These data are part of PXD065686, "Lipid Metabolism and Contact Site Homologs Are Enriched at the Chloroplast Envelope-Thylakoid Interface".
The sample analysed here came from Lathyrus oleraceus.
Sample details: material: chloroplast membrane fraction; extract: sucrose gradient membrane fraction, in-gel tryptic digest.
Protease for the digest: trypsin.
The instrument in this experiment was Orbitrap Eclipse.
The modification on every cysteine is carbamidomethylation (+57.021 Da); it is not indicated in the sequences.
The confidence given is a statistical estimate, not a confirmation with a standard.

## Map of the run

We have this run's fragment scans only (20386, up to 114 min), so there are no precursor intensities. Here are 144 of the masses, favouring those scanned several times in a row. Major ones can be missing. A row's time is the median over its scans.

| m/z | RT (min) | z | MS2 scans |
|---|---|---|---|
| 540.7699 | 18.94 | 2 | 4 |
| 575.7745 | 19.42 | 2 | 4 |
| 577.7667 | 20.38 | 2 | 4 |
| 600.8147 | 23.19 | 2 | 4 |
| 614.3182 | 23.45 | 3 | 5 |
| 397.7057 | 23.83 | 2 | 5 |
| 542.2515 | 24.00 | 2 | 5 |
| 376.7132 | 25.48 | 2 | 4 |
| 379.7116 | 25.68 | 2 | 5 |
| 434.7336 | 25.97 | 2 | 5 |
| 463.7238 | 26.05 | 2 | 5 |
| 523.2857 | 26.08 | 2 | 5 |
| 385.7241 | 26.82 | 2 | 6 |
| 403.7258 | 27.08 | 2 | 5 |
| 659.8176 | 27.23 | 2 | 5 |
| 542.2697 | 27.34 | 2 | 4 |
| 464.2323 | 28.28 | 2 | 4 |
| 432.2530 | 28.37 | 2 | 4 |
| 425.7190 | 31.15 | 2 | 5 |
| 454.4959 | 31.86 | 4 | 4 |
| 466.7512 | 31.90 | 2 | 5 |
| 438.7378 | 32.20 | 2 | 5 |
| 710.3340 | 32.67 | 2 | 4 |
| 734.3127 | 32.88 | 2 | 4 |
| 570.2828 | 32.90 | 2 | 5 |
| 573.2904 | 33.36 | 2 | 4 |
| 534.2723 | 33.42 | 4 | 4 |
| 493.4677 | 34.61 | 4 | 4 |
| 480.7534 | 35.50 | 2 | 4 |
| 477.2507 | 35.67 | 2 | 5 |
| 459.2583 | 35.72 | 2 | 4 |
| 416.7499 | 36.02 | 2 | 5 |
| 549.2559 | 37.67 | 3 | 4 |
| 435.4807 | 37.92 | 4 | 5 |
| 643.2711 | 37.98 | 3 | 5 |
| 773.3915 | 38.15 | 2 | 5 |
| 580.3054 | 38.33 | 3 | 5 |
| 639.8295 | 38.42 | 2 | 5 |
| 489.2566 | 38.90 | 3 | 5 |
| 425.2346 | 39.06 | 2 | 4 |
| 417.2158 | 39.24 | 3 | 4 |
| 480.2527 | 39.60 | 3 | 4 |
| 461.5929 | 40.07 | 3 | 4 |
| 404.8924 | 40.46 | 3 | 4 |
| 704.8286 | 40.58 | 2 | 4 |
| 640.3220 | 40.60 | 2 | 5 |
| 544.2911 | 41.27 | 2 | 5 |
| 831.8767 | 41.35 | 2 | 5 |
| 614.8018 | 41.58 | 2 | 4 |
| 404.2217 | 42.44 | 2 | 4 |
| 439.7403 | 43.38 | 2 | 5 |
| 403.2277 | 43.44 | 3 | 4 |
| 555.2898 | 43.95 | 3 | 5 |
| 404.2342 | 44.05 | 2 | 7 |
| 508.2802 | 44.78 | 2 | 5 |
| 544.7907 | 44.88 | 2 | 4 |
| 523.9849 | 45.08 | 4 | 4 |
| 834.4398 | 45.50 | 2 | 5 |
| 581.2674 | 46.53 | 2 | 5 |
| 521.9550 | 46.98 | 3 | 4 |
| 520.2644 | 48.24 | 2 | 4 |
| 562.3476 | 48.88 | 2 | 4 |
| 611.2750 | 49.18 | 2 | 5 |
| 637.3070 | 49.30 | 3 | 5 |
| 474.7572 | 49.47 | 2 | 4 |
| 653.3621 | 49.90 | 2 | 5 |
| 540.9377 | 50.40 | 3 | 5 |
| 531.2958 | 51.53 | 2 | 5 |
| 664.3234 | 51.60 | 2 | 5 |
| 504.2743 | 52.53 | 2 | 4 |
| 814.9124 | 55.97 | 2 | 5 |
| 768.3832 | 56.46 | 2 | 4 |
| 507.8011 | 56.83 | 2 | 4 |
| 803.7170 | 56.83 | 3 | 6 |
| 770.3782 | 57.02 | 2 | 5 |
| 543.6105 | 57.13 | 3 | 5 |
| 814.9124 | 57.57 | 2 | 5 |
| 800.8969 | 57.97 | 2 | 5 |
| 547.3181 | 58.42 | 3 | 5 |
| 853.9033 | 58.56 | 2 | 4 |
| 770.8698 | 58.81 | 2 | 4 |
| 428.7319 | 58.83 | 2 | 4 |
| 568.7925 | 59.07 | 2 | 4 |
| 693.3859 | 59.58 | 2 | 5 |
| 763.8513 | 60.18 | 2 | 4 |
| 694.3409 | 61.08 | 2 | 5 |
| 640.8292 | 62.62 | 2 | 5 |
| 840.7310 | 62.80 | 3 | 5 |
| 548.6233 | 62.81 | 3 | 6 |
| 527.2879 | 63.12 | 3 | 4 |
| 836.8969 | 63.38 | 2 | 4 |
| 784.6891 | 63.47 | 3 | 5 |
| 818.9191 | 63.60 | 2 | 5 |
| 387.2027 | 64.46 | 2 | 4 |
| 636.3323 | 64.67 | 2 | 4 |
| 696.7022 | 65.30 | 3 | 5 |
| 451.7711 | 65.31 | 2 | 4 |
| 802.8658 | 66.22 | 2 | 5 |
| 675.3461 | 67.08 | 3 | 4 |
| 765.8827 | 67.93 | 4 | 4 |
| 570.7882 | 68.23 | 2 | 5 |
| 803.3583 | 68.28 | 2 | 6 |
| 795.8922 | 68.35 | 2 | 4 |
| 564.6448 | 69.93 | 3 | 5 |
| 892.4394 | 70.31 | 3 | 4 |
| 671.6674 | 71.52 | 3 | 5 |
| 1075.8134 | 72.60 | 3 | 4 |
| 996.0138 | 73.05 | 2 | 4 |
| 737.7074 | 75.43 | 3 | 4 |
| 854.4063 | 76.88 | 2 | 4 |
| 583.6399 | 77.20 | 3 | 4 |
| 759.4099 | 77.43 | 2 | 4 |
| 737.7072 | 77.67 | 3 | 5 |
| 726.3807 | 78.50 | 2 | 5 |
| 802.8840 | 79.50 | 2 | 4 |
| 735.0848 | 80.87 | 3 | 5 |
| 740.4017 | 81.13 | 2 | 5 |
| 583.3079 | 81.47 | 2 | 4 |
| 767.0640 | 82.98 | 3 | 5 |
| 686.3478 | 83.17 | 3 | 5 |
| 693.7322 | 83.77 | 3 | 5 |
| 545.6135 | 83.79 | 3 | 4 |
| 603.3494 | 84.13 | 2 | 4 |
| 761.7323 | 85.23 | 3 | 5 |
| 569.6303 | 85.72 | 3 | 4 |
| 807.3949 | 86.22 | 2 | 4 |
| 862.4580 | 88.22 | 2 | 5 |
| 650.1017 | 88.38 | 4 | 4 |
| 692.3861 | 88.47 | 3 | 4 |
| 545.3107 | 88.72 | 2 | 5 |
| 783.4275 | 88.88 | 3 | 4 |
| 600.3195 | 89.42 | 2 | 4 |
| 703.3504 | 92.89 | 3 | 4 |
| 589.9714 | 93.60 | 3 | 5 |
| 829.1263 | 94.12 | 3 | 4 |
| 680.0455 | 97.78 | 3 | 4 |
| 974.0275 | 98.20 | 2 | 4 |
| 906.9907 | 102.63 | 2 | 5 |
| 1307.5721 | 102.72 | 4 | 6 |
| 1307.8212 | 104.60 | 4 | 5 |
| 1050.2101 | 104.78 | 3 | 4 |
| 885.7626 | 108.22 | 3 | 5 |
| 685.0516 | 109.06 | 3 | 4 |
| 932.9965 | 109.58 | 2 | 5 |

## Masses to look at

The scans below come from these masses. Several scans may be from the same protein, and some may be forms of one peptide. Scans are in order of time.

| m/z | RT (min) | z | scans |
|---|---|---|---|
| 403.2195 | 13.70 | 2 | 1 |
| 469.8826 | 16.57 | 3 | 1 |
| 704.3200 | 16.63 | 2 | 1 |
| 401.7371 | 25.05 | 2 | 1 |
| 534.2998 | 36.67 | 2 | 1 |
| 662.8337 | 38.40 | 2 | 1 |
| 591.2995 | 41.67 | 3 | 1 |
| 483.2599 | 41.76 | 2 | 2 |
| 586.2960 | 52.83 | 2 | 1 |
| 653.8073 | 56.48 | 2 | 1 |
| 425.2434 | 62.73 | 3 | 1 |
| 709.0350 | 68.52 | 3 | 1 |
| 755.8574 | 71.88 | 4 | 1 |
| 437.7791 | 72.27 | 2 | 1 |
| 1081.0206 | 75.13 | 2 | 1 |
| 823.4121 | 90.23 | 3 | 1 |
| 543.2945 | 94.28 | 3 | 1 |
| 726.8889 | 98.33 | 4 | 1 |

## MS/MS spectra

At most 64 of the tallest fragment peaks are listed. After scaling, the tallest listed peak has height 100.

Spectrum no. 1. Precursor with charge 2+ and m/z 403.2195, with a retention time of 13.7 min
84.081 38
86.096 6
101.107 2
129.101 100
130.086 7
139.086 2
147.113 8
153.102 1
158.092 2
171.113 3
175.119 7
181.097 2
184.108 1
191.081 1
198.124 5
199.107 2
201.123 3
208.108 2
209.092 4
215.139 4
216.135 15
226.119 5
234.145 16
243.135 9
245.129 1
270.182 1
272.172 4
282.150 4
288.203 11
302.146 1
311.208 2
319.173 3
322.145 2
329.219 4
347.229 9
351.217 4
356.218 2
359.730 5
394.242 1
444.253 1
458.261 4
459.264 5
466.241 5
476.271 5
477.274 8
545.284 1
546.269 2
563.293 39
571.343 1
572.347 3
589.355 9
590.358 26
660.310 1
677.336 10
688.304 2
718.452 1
ID: KNPFSGR (prob. 99%)
What each peak is: 84.081 Imm-K-17, 101.107 a1, 158.092 y1-17, 175.119 y1, 226.119 b2-17, 282.150 y5^2, 302.146 y3-17, 319.173 y3, 466.241 y4, 545.284 y5-18, 546.269 y5-17, 563.293 y5, 660.310 y6-17, 677.336 y6

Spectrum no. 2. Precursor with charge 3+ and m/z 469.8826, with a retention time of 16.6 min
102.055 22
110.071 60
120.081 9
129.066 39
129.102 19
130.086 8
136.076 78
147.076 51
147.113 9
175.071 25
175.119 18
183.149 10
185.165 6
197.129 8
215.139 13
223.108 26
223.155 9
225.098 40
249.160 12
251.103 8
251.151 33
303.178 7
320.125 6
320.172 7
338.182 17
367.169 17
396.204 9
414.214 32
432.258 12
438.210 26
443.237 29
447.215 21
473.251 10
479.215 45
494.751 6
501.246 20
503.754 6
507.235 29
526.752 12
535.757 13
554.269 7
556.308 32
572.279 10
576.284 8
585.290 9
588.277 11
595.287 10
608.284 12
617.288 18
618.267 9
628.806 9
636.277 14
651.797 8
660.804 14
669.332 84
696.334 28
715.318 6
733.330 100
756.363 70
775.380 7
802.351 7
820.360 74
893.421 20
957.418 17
ID: SSYLHSPEGM(ox)QR (prob. 99%)
What each peak is: 102.055 Imm-E, 110.071 Imm-H, 136.076 Imm-Y, 147.076 a2, 175.071 b2, 175.119 y1, 223.108 SY-28 internal, 223.155 LH-28 internal, 225.098 HS internal, 251.103 SY internal, 251.151 LH internal, 303.178 y2, 320.125 b3-18, 320.172 LHS-18 internal, 338.182 LHS internal, 367.169 y6^2, 414.214 YLH internal, 443.237 y4-64, 447.215 y8-64^2, 479.215 y8^2, 501.246 SYLH internal, 503.754 y9-64^2, 507.235 y4, 526.752 y9-18^2, 535.757 y9^2, 572.279 y5-64, 585.290 y10-64^2, 588.277 b5, 608.284 y10-18^2, 617.288 y10^2, 618.267 y5-18, 628.806 y11-64^2, 636.277 y5, 651.797 y11-18^2, 660.804 y11^2, 669.332 y6-64, 715.318 y6-18, 733.330 y6, 756.363 y7-64, 802.351 y7-18, 820.360 y7, 893.421 y8-64, 957.418 y8

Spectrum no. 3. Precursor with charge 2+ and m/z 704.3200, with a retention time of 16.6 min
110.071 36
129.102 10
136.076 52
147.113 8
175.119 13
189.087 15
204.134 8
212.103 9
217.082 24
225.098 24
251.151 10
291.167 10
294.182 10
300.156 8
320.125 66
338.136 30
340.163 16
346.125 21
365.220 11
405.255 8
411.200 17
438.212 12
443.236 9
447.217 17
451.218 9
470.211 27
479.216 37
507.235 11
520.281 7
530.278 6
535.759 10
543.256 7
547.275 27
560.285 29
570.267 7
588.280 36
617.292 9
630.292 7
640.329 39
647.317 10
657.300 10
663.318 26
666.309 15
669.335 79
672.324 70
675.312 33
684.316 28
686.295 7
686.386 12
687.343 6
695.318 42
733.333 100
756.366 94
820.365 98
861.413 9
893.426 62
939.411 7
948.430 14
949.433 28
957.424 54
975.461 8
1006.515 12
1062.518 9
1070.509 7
Same neutral mass as scan 2, at another charge and at about the same time. The peaks in common include scan 2's y1, y4, y6, y7, y8, y8^2, y9^2 and y10^2.
ID: SSYLHSPEGM(ox)QR (prob. 99%)
What each peak is: 110.071 Imm-H, 136.076 Imm-Y, 175.119 y1, 225.098 HS internal, 251.151 LH internal, 320.125 b3-18, 338.136 b3, 443.236 y4-64, 447.217 y8-64^2, 451.218 b4, 470.211 y8-18^2, 479.216 y8^2, 507.235 y4, 535.759 y9^2, 560.285 a5, 570.267 b5-18, 588.280 b5, 617.292 y10^2, 647.317 a6, 657.300 b6-18, 669.335 y6-64, 672.324 p-64^2, 675.312 b6, 695.318 p-18^2, 733.333 y6, 756.366 y7-64, 820.365 y7, 893.426 y8-64, 939.411 y8-18, 957.424 y8, 1006.515 y9-64, 1070.509 y9

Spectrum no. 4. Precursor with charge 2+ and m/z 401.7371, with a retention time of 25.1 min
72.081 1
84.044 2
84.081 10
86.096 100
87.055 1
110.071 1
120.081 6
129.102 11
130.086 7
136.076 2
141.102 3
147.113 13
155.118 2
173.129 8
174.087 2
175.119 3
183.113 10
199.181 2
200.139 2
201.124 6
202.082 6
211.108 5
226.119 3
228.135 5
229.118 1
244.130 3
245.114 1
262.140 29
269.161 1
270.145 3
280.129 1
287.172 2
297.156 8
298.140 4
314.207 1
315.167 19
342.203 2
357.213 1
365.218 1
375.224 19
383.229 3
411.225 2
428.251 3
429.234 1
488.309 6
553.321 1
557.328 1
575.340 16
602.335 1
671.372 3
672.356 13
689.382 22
ID: INSLIDK (prob. 99%)
What each peak is: 84.081 Imm-K-17, 86.096 Imm-L/I, 87.055 Imm-N, 129.102 y1-18, 130.086 y1-17, 147.113 y1, 173.129 SL-28 internal, 174.087 NS-28 internal, 183.113 SL-18 internal, 200.139 a2, 201.124 SL internal, 202.082 NS internal, 211.108 b2-17, 228.135 b2, 229.118 ID internal, 244.130 y2-18, 245.114 y2-17, 262.140 y2, 287.172 a3, 297.156 b3-18, 298.140 b3-17, 314.207 SLI internal, 315.167 b3, 342.203 LID internal, 357.213 y3-18, 375.224 y3, 411.225 b4-17, 428.251 b4, 429.234 SLID internal, 488.309 y4, 557.328 y5-18, 575.340 y5, 671.372 y6-18, 672.356 y6-17, 689.382 y6

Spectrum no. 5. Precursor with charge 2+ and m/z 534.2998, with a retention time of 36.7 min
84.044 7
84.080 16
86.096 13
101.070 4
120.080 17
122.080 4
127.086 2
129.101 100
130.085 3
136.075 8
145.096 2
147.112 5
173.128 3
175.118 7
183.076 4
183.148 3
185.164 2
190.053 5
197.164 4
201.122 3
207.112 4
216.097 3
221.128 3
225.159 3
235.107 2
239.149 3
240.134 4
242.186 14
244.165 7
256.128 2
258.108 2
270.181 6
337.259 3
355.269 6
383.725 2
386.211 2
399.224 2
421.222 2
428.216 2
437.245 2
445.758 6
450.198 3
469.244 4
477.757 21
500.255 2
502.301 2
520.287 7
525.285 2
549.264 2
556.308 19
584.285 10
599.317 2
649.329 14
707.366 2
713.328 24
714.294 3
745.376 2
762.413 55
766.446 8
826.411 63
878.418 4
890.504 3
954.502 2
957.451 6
ID: LKLEYM(ox)VR (prob. 99%)
What each peak is: 84.044 Imm-E-18, 84.080 Imm-K-17, 86.096 Imm-L/I, 136.075 Imm-Y, 175.118 y1, 225.159 b2-17, 242.186 b2, 337.259 b3-18, 355.269 b3, 421.222 y3, 445.758 y7-64^2, 469.244 y7-17^2, 477.757 y7^2, 502.301 p-64^2, 520.287 y4-64, 584.285 y4, 649.329 y5-64, 713.328 y5, 762.413 y6-64, 826.411 y6, 890.504 y7-64, 954.502 y7

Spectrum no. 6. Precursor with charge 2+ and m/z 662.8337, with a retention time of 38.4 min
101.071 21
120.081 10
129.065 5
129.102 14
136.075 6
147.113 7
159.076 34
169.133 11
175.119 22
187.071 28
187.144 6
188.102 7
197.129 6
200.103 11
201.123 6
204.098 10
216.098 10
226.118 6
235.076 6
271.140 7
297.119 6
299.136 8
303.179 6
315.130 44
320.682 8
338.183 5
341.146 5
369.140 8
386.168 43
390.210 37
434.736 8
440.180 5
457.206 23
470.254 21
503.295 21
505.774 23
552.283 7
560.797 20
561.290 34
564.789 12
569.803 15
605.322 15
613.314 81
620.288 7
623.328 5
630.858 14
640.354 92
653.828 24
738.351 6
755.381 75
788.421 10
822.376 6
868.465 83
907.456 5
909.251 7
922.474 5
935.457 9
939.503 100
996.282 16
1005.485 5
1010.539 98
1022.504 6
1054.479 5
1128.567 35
ID: DAQAALDHLSQR (prob. 99%)
What each peak is: 101.071 Imm-Q, 159.076 a2, 175.119 y1, 187.071 b2, 188.102 SQ-28 internal, 200.103 AQ internal, 201.123 LS internal, 216.098 SQ internal, 271.140 AQA internal, 297.119 b3-18, 303.179 y2, 315.130 b3, 338.183 HLS internal, 369.140 b4-17, 386.168 b4, 390.210 y3, 434.736 y7^2, 440.180 b5-17, 457.206 b5, 470.254 y8^2, 503.295 y4, 505.774 y9^2, 552.283 b6-18, 560.797 y10-18^2, 561.290 y10-17^2, 569.803 y10^2, 605.322 y11^2, 623.328 y5-17, 640.354 y5, 653.828 p-18^2, 738.351 y6-17, 755.381 y6, 822.376 b8, 868.465 y7, 922.474 y8-17, 935.457 b9, 939.503 y8, 1010.539 y9

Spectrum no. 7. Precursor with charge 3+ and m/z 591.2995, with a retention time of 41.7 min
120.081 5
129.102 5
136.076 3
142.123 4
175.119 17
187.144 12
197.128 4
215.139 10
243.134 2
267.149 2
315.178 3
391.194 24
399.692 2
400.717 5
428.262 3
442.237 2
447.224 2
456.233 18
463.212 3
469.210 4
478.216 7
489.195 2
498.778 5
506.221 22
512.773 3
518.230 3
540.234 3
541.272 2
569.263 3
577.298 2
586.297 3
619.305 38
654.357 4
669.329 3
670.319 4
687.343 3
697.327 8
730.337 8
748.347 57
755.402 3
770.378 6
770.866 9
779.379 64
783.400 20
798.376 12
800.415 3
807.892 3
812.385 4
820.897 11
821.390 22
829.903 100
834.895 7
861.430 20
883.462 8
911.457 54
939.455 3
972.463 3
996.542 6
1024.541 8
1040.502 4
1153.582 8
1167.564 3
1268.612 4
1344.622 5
ID: ITGRPEEQIELDTDR (prob. 99%)
What each peak is: 175.119 y1, 187.144 a2, 197.128 b2-18, 215.139 b2, 243.134 IE internal, 315.178 TGR internal, 391.194 y3, 428.262 b4, 447.224 b8-18^2, 456.233 b8^2, 489.195 y4-17, 506.221 y4, 512.773 b9^2, 577.298 b10^2, 619.305 y5, 654.357 b6, 730.337 y6-18, 748.347 y6, 755.402 a7, 770.378 y13-18^2, 770.866 y13-17^2, 779.379 y13^2, 783.400 b7, 820.897 y14-18^2, 821.390 y14-17^2, 829.903 y14^2, 861.430 y7, 883.462 a8, 911.457 b8, 972.463 y8-17, 996.542 a9, 1024.541 b9, 1153.582 b10, 1344.622 y11

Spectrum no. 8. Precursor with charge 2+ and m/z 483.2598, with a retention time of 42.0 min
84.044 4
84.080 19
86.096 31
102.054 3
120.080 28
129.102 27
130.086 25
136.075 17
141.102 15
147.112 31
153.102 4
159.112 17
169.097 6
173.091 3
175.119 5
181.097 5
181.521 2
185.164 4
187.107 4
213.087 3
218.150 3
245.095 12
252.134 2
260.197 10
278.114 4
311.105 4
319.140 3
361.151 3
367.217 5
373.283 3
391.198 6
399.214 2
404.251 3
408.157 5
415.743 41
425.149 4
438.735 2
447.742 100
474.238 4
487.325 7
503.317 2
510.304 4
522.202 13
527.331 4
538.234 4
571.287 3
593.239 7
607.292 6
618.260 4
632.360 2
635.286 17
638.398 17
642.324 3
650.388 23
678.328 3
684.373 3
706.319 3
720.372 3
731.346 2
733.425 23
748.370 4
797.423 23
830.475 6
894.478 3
ID: APM(ox)YNLLK (prob. 99%)
What each peak is: 84.080 Imm-K-17, 86.096 Imm-L/I, 129.102 y1-18, 130.086 y1-17, 136.075 Imm-Y, 141.102 a2, 147.112 y1, 169.097 b2, 245.095 PM(ox) internal, 252.134 b3-64, 260.197 y2, 278.114 YN internal, 311.105 M(ox)Y internal, 367.217 y6-64^2, 373.283 y3, 391.198 YNL internal, 399.214 y6^2, 408.157 PM(ox)Y internal, 415.743 y7-64^2, 425.149 M(ox)YN internal, 447.742 y7^2, 487.325 y4, 522.202 PM(ox)YN internal, 538.234 M(ox)YNL internal, 593.239 b5, 635.286 PM(ox)YNL internal, 642.324 b6-64, 650.388 y5, 678.328 a6, 706.319 b6, 733.425 y6-64, 748.370 PM(ox)YNLL internal, 797.423 y6, 830.475 y7-64, 894.478 y7

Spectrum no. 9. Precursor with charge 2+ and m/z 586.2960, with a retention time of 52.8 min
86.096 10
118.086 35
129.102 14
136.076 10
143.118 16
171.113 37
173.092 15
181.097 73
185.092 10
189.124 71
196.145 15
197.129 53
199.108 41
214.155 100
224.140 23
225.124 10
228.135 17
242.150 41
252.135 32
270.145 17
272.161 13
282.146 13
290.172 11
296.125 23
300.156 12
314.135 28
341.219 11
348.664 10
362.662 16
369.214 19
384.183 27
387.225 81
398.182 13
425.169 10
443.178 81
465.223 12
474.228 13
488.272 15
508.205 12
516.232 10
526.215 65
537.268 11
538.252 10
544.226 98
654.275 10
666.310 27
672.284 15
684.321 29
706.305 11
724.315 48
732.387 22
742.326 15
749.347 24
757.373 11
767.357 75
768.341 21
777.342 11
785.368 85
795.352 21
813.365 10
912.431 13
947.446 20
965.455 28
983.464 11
ID: QLPSEETPTAV (prob. 99%)
What each peak is: 86.096 Imm-L/I, 118.086 y1, 171.113 y2-18, 173.092 TA internal, 181.097 TP-18 internal, 185.092 PS internal, 189.124 y2, 199.108 TP internal, 214.155 a2, 224.140 b2-18, 225.124 b2-17, 242.150 b2, 252.135 PTA-18 internal, 270.145 PTA internal, 272.161 y3-18, 282.146 TPT-18 internal, 290.172 y3, 296.125 PSE-18 internal, 300.156 TPT internal, 314.135 PSE internal, 369.214 y4-18, 387.225 y4, 443.178 PSEE internal, 488.272 y5, 537.268 b5-18, 538.252 b5-17, 544.226 PSEET internal, 666.310 b6-18, 684.321 b6, 757.373 a7, 767.357 b7-18, 768.341 b7-17, 785.368 b7, 912.431 y9-18, 965.455 b9-18, 983.464 b9

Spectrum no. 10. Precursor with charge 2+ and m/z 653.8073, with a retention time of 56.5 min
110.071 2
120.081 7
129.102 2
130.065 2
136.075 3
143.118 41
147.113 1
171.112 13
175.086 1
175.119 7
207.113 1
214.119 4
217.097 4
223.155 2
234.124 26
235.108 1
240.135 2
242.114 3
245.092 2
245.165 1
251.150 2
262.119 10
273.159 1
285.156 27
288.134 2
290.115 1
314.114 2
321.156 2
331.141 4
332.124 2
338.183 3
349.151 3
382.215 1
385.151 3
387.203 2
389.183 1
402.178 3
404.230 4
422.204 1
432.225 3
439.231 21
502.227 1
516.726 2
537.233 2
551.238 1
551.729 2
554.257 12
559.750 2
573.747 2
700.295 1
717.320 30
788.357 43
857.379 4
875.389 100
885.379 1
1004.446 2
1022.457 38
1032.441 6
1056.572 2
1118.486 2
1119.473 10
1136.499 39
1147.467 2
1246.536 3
ID: AVNFSAYDTYR (prob. 99%)
What each peak is: 120.081 Imm-F, 136.075 Imm-Y, 143.118 a2, 171.112 b2, 175.119 y1, 207.113 FS-28 internal, 214.119 VN internal, 217.097 FS-18 internal, 234.124 NF-28 internal, 235.108 FS internal, 262.119 NF internal, 285.156 b3, 321.156 y2-17, 331.141 NFS-18 internal, 338.183 y2, 349.151 NFS internal, 404.230 a4, 422.204 y3-17, 432.225 b4, 439.231 y3, 502.227 b5-17, 537.233 y4-17, 554.257 y4, 559.750 y9-18^2, 700.295 y5-17, 717.320 y5, 788.357 y6, 857.379 y7-18, 875.389 y7, 1004.446 y8-18, 1022.457 y8, 1118.486 y9-18, 1119.473 y9-17, 1136.499 y9

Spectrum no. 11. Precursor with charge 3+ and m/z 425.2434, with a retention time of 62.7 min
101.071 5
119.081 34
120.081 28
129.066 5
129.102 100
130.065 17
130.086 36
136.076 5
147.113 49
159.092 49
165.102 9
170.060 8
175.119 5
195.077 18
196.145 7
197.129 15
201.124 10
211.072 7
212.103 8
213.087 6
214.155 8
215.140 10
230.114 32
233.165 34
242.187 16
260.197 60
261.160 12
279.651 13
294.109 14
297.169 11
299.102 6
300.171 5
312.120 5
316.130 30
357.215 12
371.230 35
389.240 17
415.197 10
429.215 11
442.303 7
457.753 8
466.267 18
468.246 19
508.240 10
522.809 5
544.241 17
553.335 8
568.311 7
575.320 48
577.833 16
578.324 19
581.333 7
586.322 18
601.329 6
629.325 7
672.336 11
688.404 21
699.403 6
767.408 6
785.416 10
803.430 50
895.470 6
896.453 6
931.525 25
ID: TQIKDIWEIK (prob. 99%)
What each peak is: 101.071 Imm-Q, 129.102 y1-18, 130.086 y1-17, 147.113 y1, 159.092 Imm-W, 212.103 b2-18, 213.087 b2-17, 230.114 b2, 242.187 y2-18, 260.197 y2, 279.651 y4-17^2, 300.171 IW internal, 316.130 WE internal, 357.215 IKD internal, 371.230 y3-18, 389.240 y3, 415.197 DIW internal, 429.215 IWE internal, 457.753 y7-17^2, 466.267 y7^2, 522.809 y8^2, 544.241 DIWE internal, 568.311 b5-18, 575.320 y4, 577.833 y9-18^2, 578.324 y9-17^2, 586.322 b5, 688.404 y5, 699.403 b6, 785.416 y6-18, 803.430 y6, 931.525 y7

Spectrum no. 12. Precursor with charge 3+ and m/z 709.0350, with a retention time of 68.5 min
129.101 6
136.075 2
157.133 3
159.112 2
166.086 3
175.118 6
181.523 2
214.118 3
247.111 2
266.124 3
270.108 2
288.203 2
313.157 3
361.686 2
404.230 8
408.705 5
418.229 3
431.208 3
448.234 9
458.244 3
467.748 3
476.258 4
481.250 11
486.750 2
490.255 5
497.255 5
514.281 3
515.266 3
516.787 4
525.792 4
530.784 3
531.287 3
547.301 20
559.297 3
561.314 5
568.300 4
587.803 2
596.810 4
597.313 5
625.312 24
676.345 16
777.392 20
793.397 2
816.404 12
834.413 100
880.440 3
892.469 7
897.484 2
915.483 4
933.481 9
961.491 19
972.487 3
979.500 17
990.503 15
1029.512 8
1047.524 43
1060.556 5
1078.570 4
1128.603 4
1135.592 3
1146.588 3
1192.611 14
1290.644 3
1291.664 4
ID: VM(ox)IHQPLGSVGGVGTEVCIR (prob. 99%)
What each peak is: 175.118 y1, 214.118 VGG internal, 247.111 b2, 266.124 HQ internal, 288.203 y2, 313.157 b5^2, 361.686 b6^2, 408.705 y7-18^2, 418.229 b7^2, 431.208 y3-17, 448.234 y3, 458.244 y8-18^2, 476.258 IHQP internal, 481.250 b9-18^2, 486.750 y9-18^2, 490.255 b9^2, 497.255 b4, 530.784 b10-18^2, 531.287 b10-18^2 iso1, 547.301 y4, 559.297 b11-18^2, 561.314 b5-64, 568.300 b11^2, 587.803 b12-18^2, 596.810 b12^2, 597.313 a5, 625.312 b5, 676.345 y5, 777.392 y6, 816.404 y7-18, 834.413 y7, 892.469 b8, 933.481 y8, 961.491 b9-18, 972.487 y9-18, 979.500 b9, 990.503 y9, 1029.512 y10-18, 1047.524 y10, 1060.556 b10-18, 1078.570 b10, 1135.592 b11, 1146.588 y11, 1192.611 b12, 1290.644 y13

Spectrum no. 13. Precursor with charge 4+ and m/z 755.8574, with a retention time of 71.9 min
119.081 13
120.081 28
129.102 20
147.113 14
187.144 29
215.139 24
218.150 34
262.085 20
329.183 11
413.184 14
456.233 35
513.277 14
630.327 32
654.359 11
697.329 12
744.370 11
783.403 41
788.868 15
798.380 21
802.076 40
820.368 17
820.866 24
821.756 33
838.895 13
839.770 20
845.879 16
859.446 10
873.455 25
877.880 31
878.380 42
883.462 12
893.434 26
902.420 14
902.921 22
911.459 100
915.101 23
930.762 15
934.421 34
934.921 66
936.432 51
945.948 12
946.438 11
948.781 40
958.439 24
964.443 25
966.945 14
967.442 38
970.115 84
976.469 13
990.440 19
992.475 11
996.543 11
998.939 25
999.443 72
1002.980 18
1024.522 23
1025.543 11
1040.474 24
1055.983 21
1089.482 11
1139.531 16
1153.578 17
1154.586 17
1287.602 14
Compared with scan 7, this peptide measures about 1248.52 Da heavier. Shared peaks include scan 7's b2, b6, b7, b8, b8^2 and b10.
ID: ITGRPEEQIELDTDRDNFM(ox)NPWEAK (prob. 99%)
What each peak is: 120.081 Imm-F, 129.102 y1-18, 147.113 y1, 187.144 a2, 215.139 b2, 218.150 y2, 329.183 y3-18, 413.184 PWE internal, 456.233 b8^2, 630.327 y5, 654.359 b6, 744.370 y6, 783.403 b7, 820.368 y13^2, 820.866 y13^2 iso1, 845.879 y14-64^2, 877.880 y14^2, 878.380 y14^2 iso1, 883.462 a8, 902.420 y15-64^2, 902.921 y15-64^2 iso1, 911.459 b8, 934.421 y15^2, 934.921 y15^2 iso1, 966.945 y16-64^2, 990.440 y16-17^2, 998.939 y16^2, 1153.578 b10, 1154.586 b10 iso1

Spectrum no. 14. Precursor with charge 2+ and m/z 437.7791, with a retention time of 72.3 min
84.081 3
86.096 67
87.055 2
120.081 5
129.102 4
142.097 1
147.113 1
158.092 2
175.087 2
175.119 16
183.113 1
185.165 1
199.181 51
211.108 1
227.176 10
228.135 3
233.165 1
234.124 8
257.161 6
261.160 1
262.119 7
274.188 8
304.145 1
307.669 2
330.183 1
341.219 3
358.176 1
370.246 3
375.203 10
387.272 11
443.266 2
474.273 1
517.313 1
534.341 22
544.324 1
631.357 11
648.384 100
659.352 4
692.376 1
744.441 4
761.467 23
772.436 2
ID: LLNFIVR (prob. 99%)
What each peak is: 86.096 Imm-L/I, 87.055 Imm-N, 120.081 Imm-F, 158.092 y1-17, 175.119 y1, 199.181 a2, 227.176 b2, 228.135 LN internal, 233.165 FI-28 internal, 234.124 NF-28 internal, 257.161 y2-17, 261.160 FI internal, 262.119 NF internal, 274.188 y2, 341.219 b3, 370.246 y3-17, 375.203 LNF internal, 387.272 y3, 474.273 NFIV internal, 517.313 y4-17, 534.341 y4, 631.357 y5-17, 648.384 y5, 744.441 y6-17, 761.467 y6

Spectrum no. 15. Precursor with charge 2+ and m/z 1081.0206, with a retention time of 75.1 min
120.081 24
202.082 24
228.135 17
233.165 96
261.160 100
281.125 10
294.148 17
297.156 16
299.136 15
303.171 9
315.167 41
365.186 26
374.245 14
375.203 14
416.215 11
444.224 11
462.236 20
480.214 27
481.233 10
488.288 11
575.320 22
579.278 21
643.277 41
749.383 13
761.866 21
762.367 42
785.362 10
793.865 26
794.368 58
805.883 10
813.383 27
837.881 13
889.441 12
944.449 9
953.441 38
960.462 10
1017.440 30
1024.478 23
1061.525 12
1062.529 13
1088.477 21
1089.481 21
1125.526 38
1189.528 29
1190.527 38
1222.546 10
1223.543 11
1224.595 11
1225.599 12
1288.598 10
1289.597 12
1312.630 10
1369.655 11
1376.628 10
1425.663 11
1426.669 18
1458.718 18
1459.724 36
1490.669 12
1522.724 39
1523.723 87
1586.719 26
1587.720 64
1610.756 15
ID: LFINSPGGSVTAGM(ox)GIYDAM(ox)K (prob. 99%)
What each peak is: 120.081 Imm-F, 202.082 GGS internal, 233.165 a2, 261.160 b2, 281.125 NSP-18 internal, 294.148 y2, 297.156 INS-18 internal, 299.136 NSP internal, 315.167 INS internal, 365.186 y3, 374.245 b3, 375.203 FIN internal, 416.215 y4-64, 462.236 FINS internal, 480.214 y4, 488.288 b4, 575.320 b5, 579.278 y5-64, 643.277 y5, 749.383 y7-64, 761.866 y16-64^2, 793.865 y16^2, 813.383 y7, 953.441 y9-64, 1017.440 y9, 1024.478 y20^2, 1088.477 y10, 1089.481 y10 iso1, 1125.526 y11-64, 1189.528 y11, 1190.527 y11 iso1, 1224.595 y12-64, 1225.599 y12-64 iso1, 1288.598 y12, 1289.597 y12 iso1, 1425.663 y15-64, 1426.669 y15-64 iso1, 1522.724 y16-64, 1586.719 y16

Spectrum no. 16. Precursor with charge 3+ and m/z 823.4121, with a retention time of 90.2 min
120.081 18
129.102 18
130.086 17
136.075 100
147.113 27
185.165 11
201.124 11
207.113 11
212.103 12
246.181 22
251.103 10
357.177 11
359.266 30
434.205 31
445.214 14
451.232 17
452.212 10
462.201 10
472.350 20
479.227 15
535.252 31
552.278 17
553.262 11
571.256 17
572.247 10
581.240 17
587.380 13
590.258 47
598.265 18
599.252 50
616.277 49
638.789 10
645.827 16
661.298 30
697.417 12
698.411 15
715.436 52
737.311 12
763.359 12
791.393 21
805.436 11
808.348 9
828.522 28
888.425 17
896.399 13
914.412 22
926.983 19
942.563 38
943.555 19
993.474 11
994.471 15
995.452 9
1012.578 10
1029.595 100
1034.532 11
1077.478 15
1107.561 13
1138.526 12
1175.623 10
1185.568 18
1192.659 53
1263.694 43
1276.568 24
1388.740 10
ID: NGPSLM(ox)PGGSYQAYSNIQDILVK (prob. 99%)
What each peak is: 129.102 y1-18, 130.086 y1-17, 136.075 Imm-Y, 147.113 y1, 201.124 SL internal, 212.103 PGG internal, 246.181 y2, 251.103 SY internal, 357.177 IQD internal, 359.266 y3, 445.214 PSLM(ox) internal, 451.232 b5-18, 452.212 b5-17, 462.201 PGGSY internal, 472.350 y4, 552.278 b6-64, 587.380 y5, 590.258 PGGSYQ internal, 598.265 b6-18, 599.252 b6-17, 616.277 b6, 698.411 y6-17, 715.436 y6, 828.522 y7, 896.399 b10-18, 914.412 b10, 926.983 y17^2, 942.563 y8, 1012.578 y9-17, 1029.595 y9, 1077.478 b11, 1175.623 y10-17, 1192.659 y10, 1263.694 y11, 1276.568 b13

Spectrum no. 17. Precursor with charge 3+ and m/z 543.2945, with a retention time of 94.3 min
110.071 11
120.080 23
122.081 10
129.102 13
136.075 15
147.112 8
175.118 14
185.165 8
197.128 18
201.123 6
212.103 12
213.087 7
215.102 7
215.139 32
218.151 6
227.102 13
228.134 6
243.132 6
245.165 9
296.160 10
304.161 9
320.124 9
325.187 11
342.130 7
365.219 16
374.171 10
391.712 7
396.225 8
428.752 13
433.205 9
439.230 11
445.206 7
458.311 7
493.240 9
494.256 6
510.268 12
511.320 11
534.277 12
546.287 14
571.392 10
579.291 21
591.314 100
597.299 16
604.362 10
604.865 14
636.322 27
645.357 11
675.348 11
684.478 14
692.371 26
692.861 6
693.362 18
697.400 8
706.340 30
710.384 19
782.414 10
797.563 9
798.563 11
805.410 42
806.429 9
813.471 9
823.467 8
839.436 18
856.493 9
ID: NPNLASLIVDPEFAK (prob. 99%)
What each peak is: 120.080 Imm-F, 129.102 y1-18, 147.112 y1, 201.123 y2-17, 212.103 b2, 213.087 DP internal, 215.102 VD internal, 218.151 y2, 227.102 PE internal, 228.134 NL internal, 296.160 y5^2, 325.187 PNL internal, 342.130 DPE internal, 365.219 y3, 374.171 PEF internal, 396.225 PNLA internal, 439.230 b4, 445.206 PEFA internal, 493.240 b5-17, 494.256 y4, 510.268 b5, 579.291 b6-18, 591.314 y5, 597.299 b6, 692.371 b7-18, 693.362 b7-17, 706.340 y6, 710.384 b7, 805.410 y7, 823.467 b8

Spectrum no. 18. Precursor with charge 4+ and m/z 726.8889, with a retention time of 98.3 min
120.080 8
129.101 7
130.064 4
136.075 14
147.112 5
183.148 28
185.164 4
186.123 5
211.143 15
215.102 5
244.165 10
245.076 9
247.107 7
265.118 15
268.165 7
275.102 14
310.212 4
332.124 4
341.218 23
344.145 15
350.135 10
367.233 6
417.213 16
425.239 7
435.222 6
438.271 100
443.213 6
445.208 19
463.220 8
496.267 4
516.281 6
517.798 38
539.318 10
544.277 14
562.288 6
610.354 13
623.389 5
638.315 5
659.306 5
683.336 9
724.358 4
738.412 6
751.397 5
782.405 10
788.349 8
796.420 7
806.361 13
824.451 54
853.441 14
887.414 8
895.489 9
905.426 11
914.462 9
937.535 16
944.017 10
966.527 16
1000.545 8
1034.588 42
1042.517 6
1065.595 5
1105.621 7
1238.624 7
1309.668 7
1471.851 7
ID: EYGLVDEVIDDGKPGLVAPIVDATPPPK (prob. 99%)
What each peak is: 129.101 y1-18, 136.075 Imm-Y, 147.112 y1, 183.148 PI-28 internal, 186.123 GK internal, 211.143 PI internal, 215.102 VD internal, 244.165 y2, 245.076 DE internal, 265.118 a2, 268.165 PGL internal, 275.102 b2-18, 310.212 PIV internal, 332.124 b3-18, 341.218 y3, 344.145 VDE internal, 350.135 b3, 367.233 PGLV internal, 425.239 PIVD internal, 435.222 a4, 438.271 y4, 443.213 VDEV internal, 445.208 b4-18, 463.220 b4, 517.798 y10^2, 539.318 y5, 544.277 b5-18, 562.288 b5, 610.354 y6, 659.306 b6-18, 788.349 b7-18, 806.361 b7, 824.451 y8, 887.414 b8-18, 905.426 b8, 937.535 y9, 944.017 y19^2, 1034.588 y10, 1105.621 y11, 1471.851 y15

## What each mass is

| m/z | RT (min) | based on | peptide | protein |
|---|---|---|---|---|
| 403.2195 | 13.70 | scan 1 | KNPFSGR | Peptidase S54 rhomboid domain-containing protein (A0A9D5AHF4) |
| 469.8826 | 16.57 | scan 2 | SSYLHSPEGM(ox)QR | Mitochondrial adenine nucleotide transporter BTL3 (A0A9D4WUH5) |
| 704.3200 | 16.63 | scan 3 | SSYLHSPEGM(ox)QR | Mitochondrial adenine nucleotide transporter BTL3 (A0A9D4WUH5) |
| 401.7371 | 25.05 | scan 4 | INSLIDK | Peptidase S54 rhomboid domain-containing protein (A0A9D5AHF4) |
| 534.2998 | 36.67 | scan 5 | LKLEYM(ox)VR | Mitochondrial adenine nucleotide transporter BTL3 (A0A9D4WUH5) |
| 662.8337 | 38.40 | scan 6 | DAQAALDHLSQR | Alpha/beta hydrolase domain-containing protein wav2 (A0A9D4XAI6) |
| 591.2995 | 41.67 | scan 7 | ITGRPEEQIELDTDR | ATP-dependent Clp protease proteolytic subunit (A0A9D5AZM9) |
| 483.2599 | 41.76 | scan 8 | APM(ox)YNLLK | Peptidase S54 rhomboid domain-containing protein (A0A9D5AHF4) |
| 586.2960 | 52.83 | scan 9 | QLPSEETPTAV | ATP-dependent Clp protease proteolytic subunit (A0A9D5AZM9) |
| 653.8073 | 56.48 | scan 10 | AVNFSAYDTYR | Mitochondrial adenine nucleotide transporter BTL3 (A0A9D4WUH5) |
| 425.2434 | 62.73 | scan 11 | TQIKDIWEIK | ATP-dependent Clp protease proteolytic subunit (A0A9D5AZM9) |
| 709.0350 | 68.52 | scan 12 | VM(ox)IHQPLGSVGGVGTEVCIR | ATP-dependent Clp protease proteolytic subunit (A0A9D5AZM9) |
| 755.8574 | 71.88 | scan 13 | ITGRPEEQIELDTDRDNFM(ox)NPWEAK | ATP-dependent Clp protease proteolytic subunit (A0A9D5AZM9) |
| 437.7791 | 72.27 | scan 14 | LLNFIVR | Alpha/beta hydrolase domain-containing protein wav2 (A0A9D4XAI6) |
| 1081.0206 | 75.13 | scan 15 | LFINSPGGSVTAGM(ox)GIYDAM(ox)K | ATP-dependent Clp protease proteolytic subunit (A0A9D5AZM9) |
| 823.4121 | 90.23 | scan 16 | NGPSLM(ox)PGGSYQAYSNIQDILVK | 6-phosphogluconate dehydrogenase, decarboxylating (A0A9D4VGJ8) |
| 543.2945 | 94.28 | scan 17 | NPNLASLIVDPEFAK | 6-phosphogluconate dehydrogenase, decarboxylating (A0A9D4VGJ8) |
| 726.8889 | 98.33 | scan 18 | EYGLVDEVIDDGKPGLVAPIVDATPPPK | ATP-dependent Clp protease proteolytic subunit (A0A9D5AZM9) |

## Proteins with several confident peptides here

- Scans 1, 4 and 8: 3 peptides of Peptidase S54 rhomboid domain-containing protein (KIW84_056921, A0A9D5AHF4). These scans cover residues 123-129, 160-166 and 323-330 of its 338 residues.
- Scans 2, 3, 5 and 10: 3 peptides of Mitochondrial adenine nucleotide transporter BTL3 (KIW84_054018, A0A9D4WUH5). These scans cover residues 154-161, 199-209 and 305-316 of its 424 residues.
- Scans 6 and 14: 2 peptides of Alpha/beta hydrolase domain-containing protein wav2 (KIW84_040619, A0A9D4XAI6). These scans cover residues 134-145 and 213-219 of its 319 residues.
- Scans 7, 9, 11, 12, 13, 15 and 18: 7 peptides of ATP-dependent Clp protease proteolytic subunit (KIW84_033205, A0A9D5AZM9). These scans cover residues 121-141, 179-198, 216-278 and 286-296 of its 296 residues.
- Scans 16 and 17: 2 peptides of 6-phosphogluconate dehydrogenase, decarboxylating (KIW84_070766, A0A9D4VGJ8). These scans cover residues 142-164 and 394-408 of its 492 residues.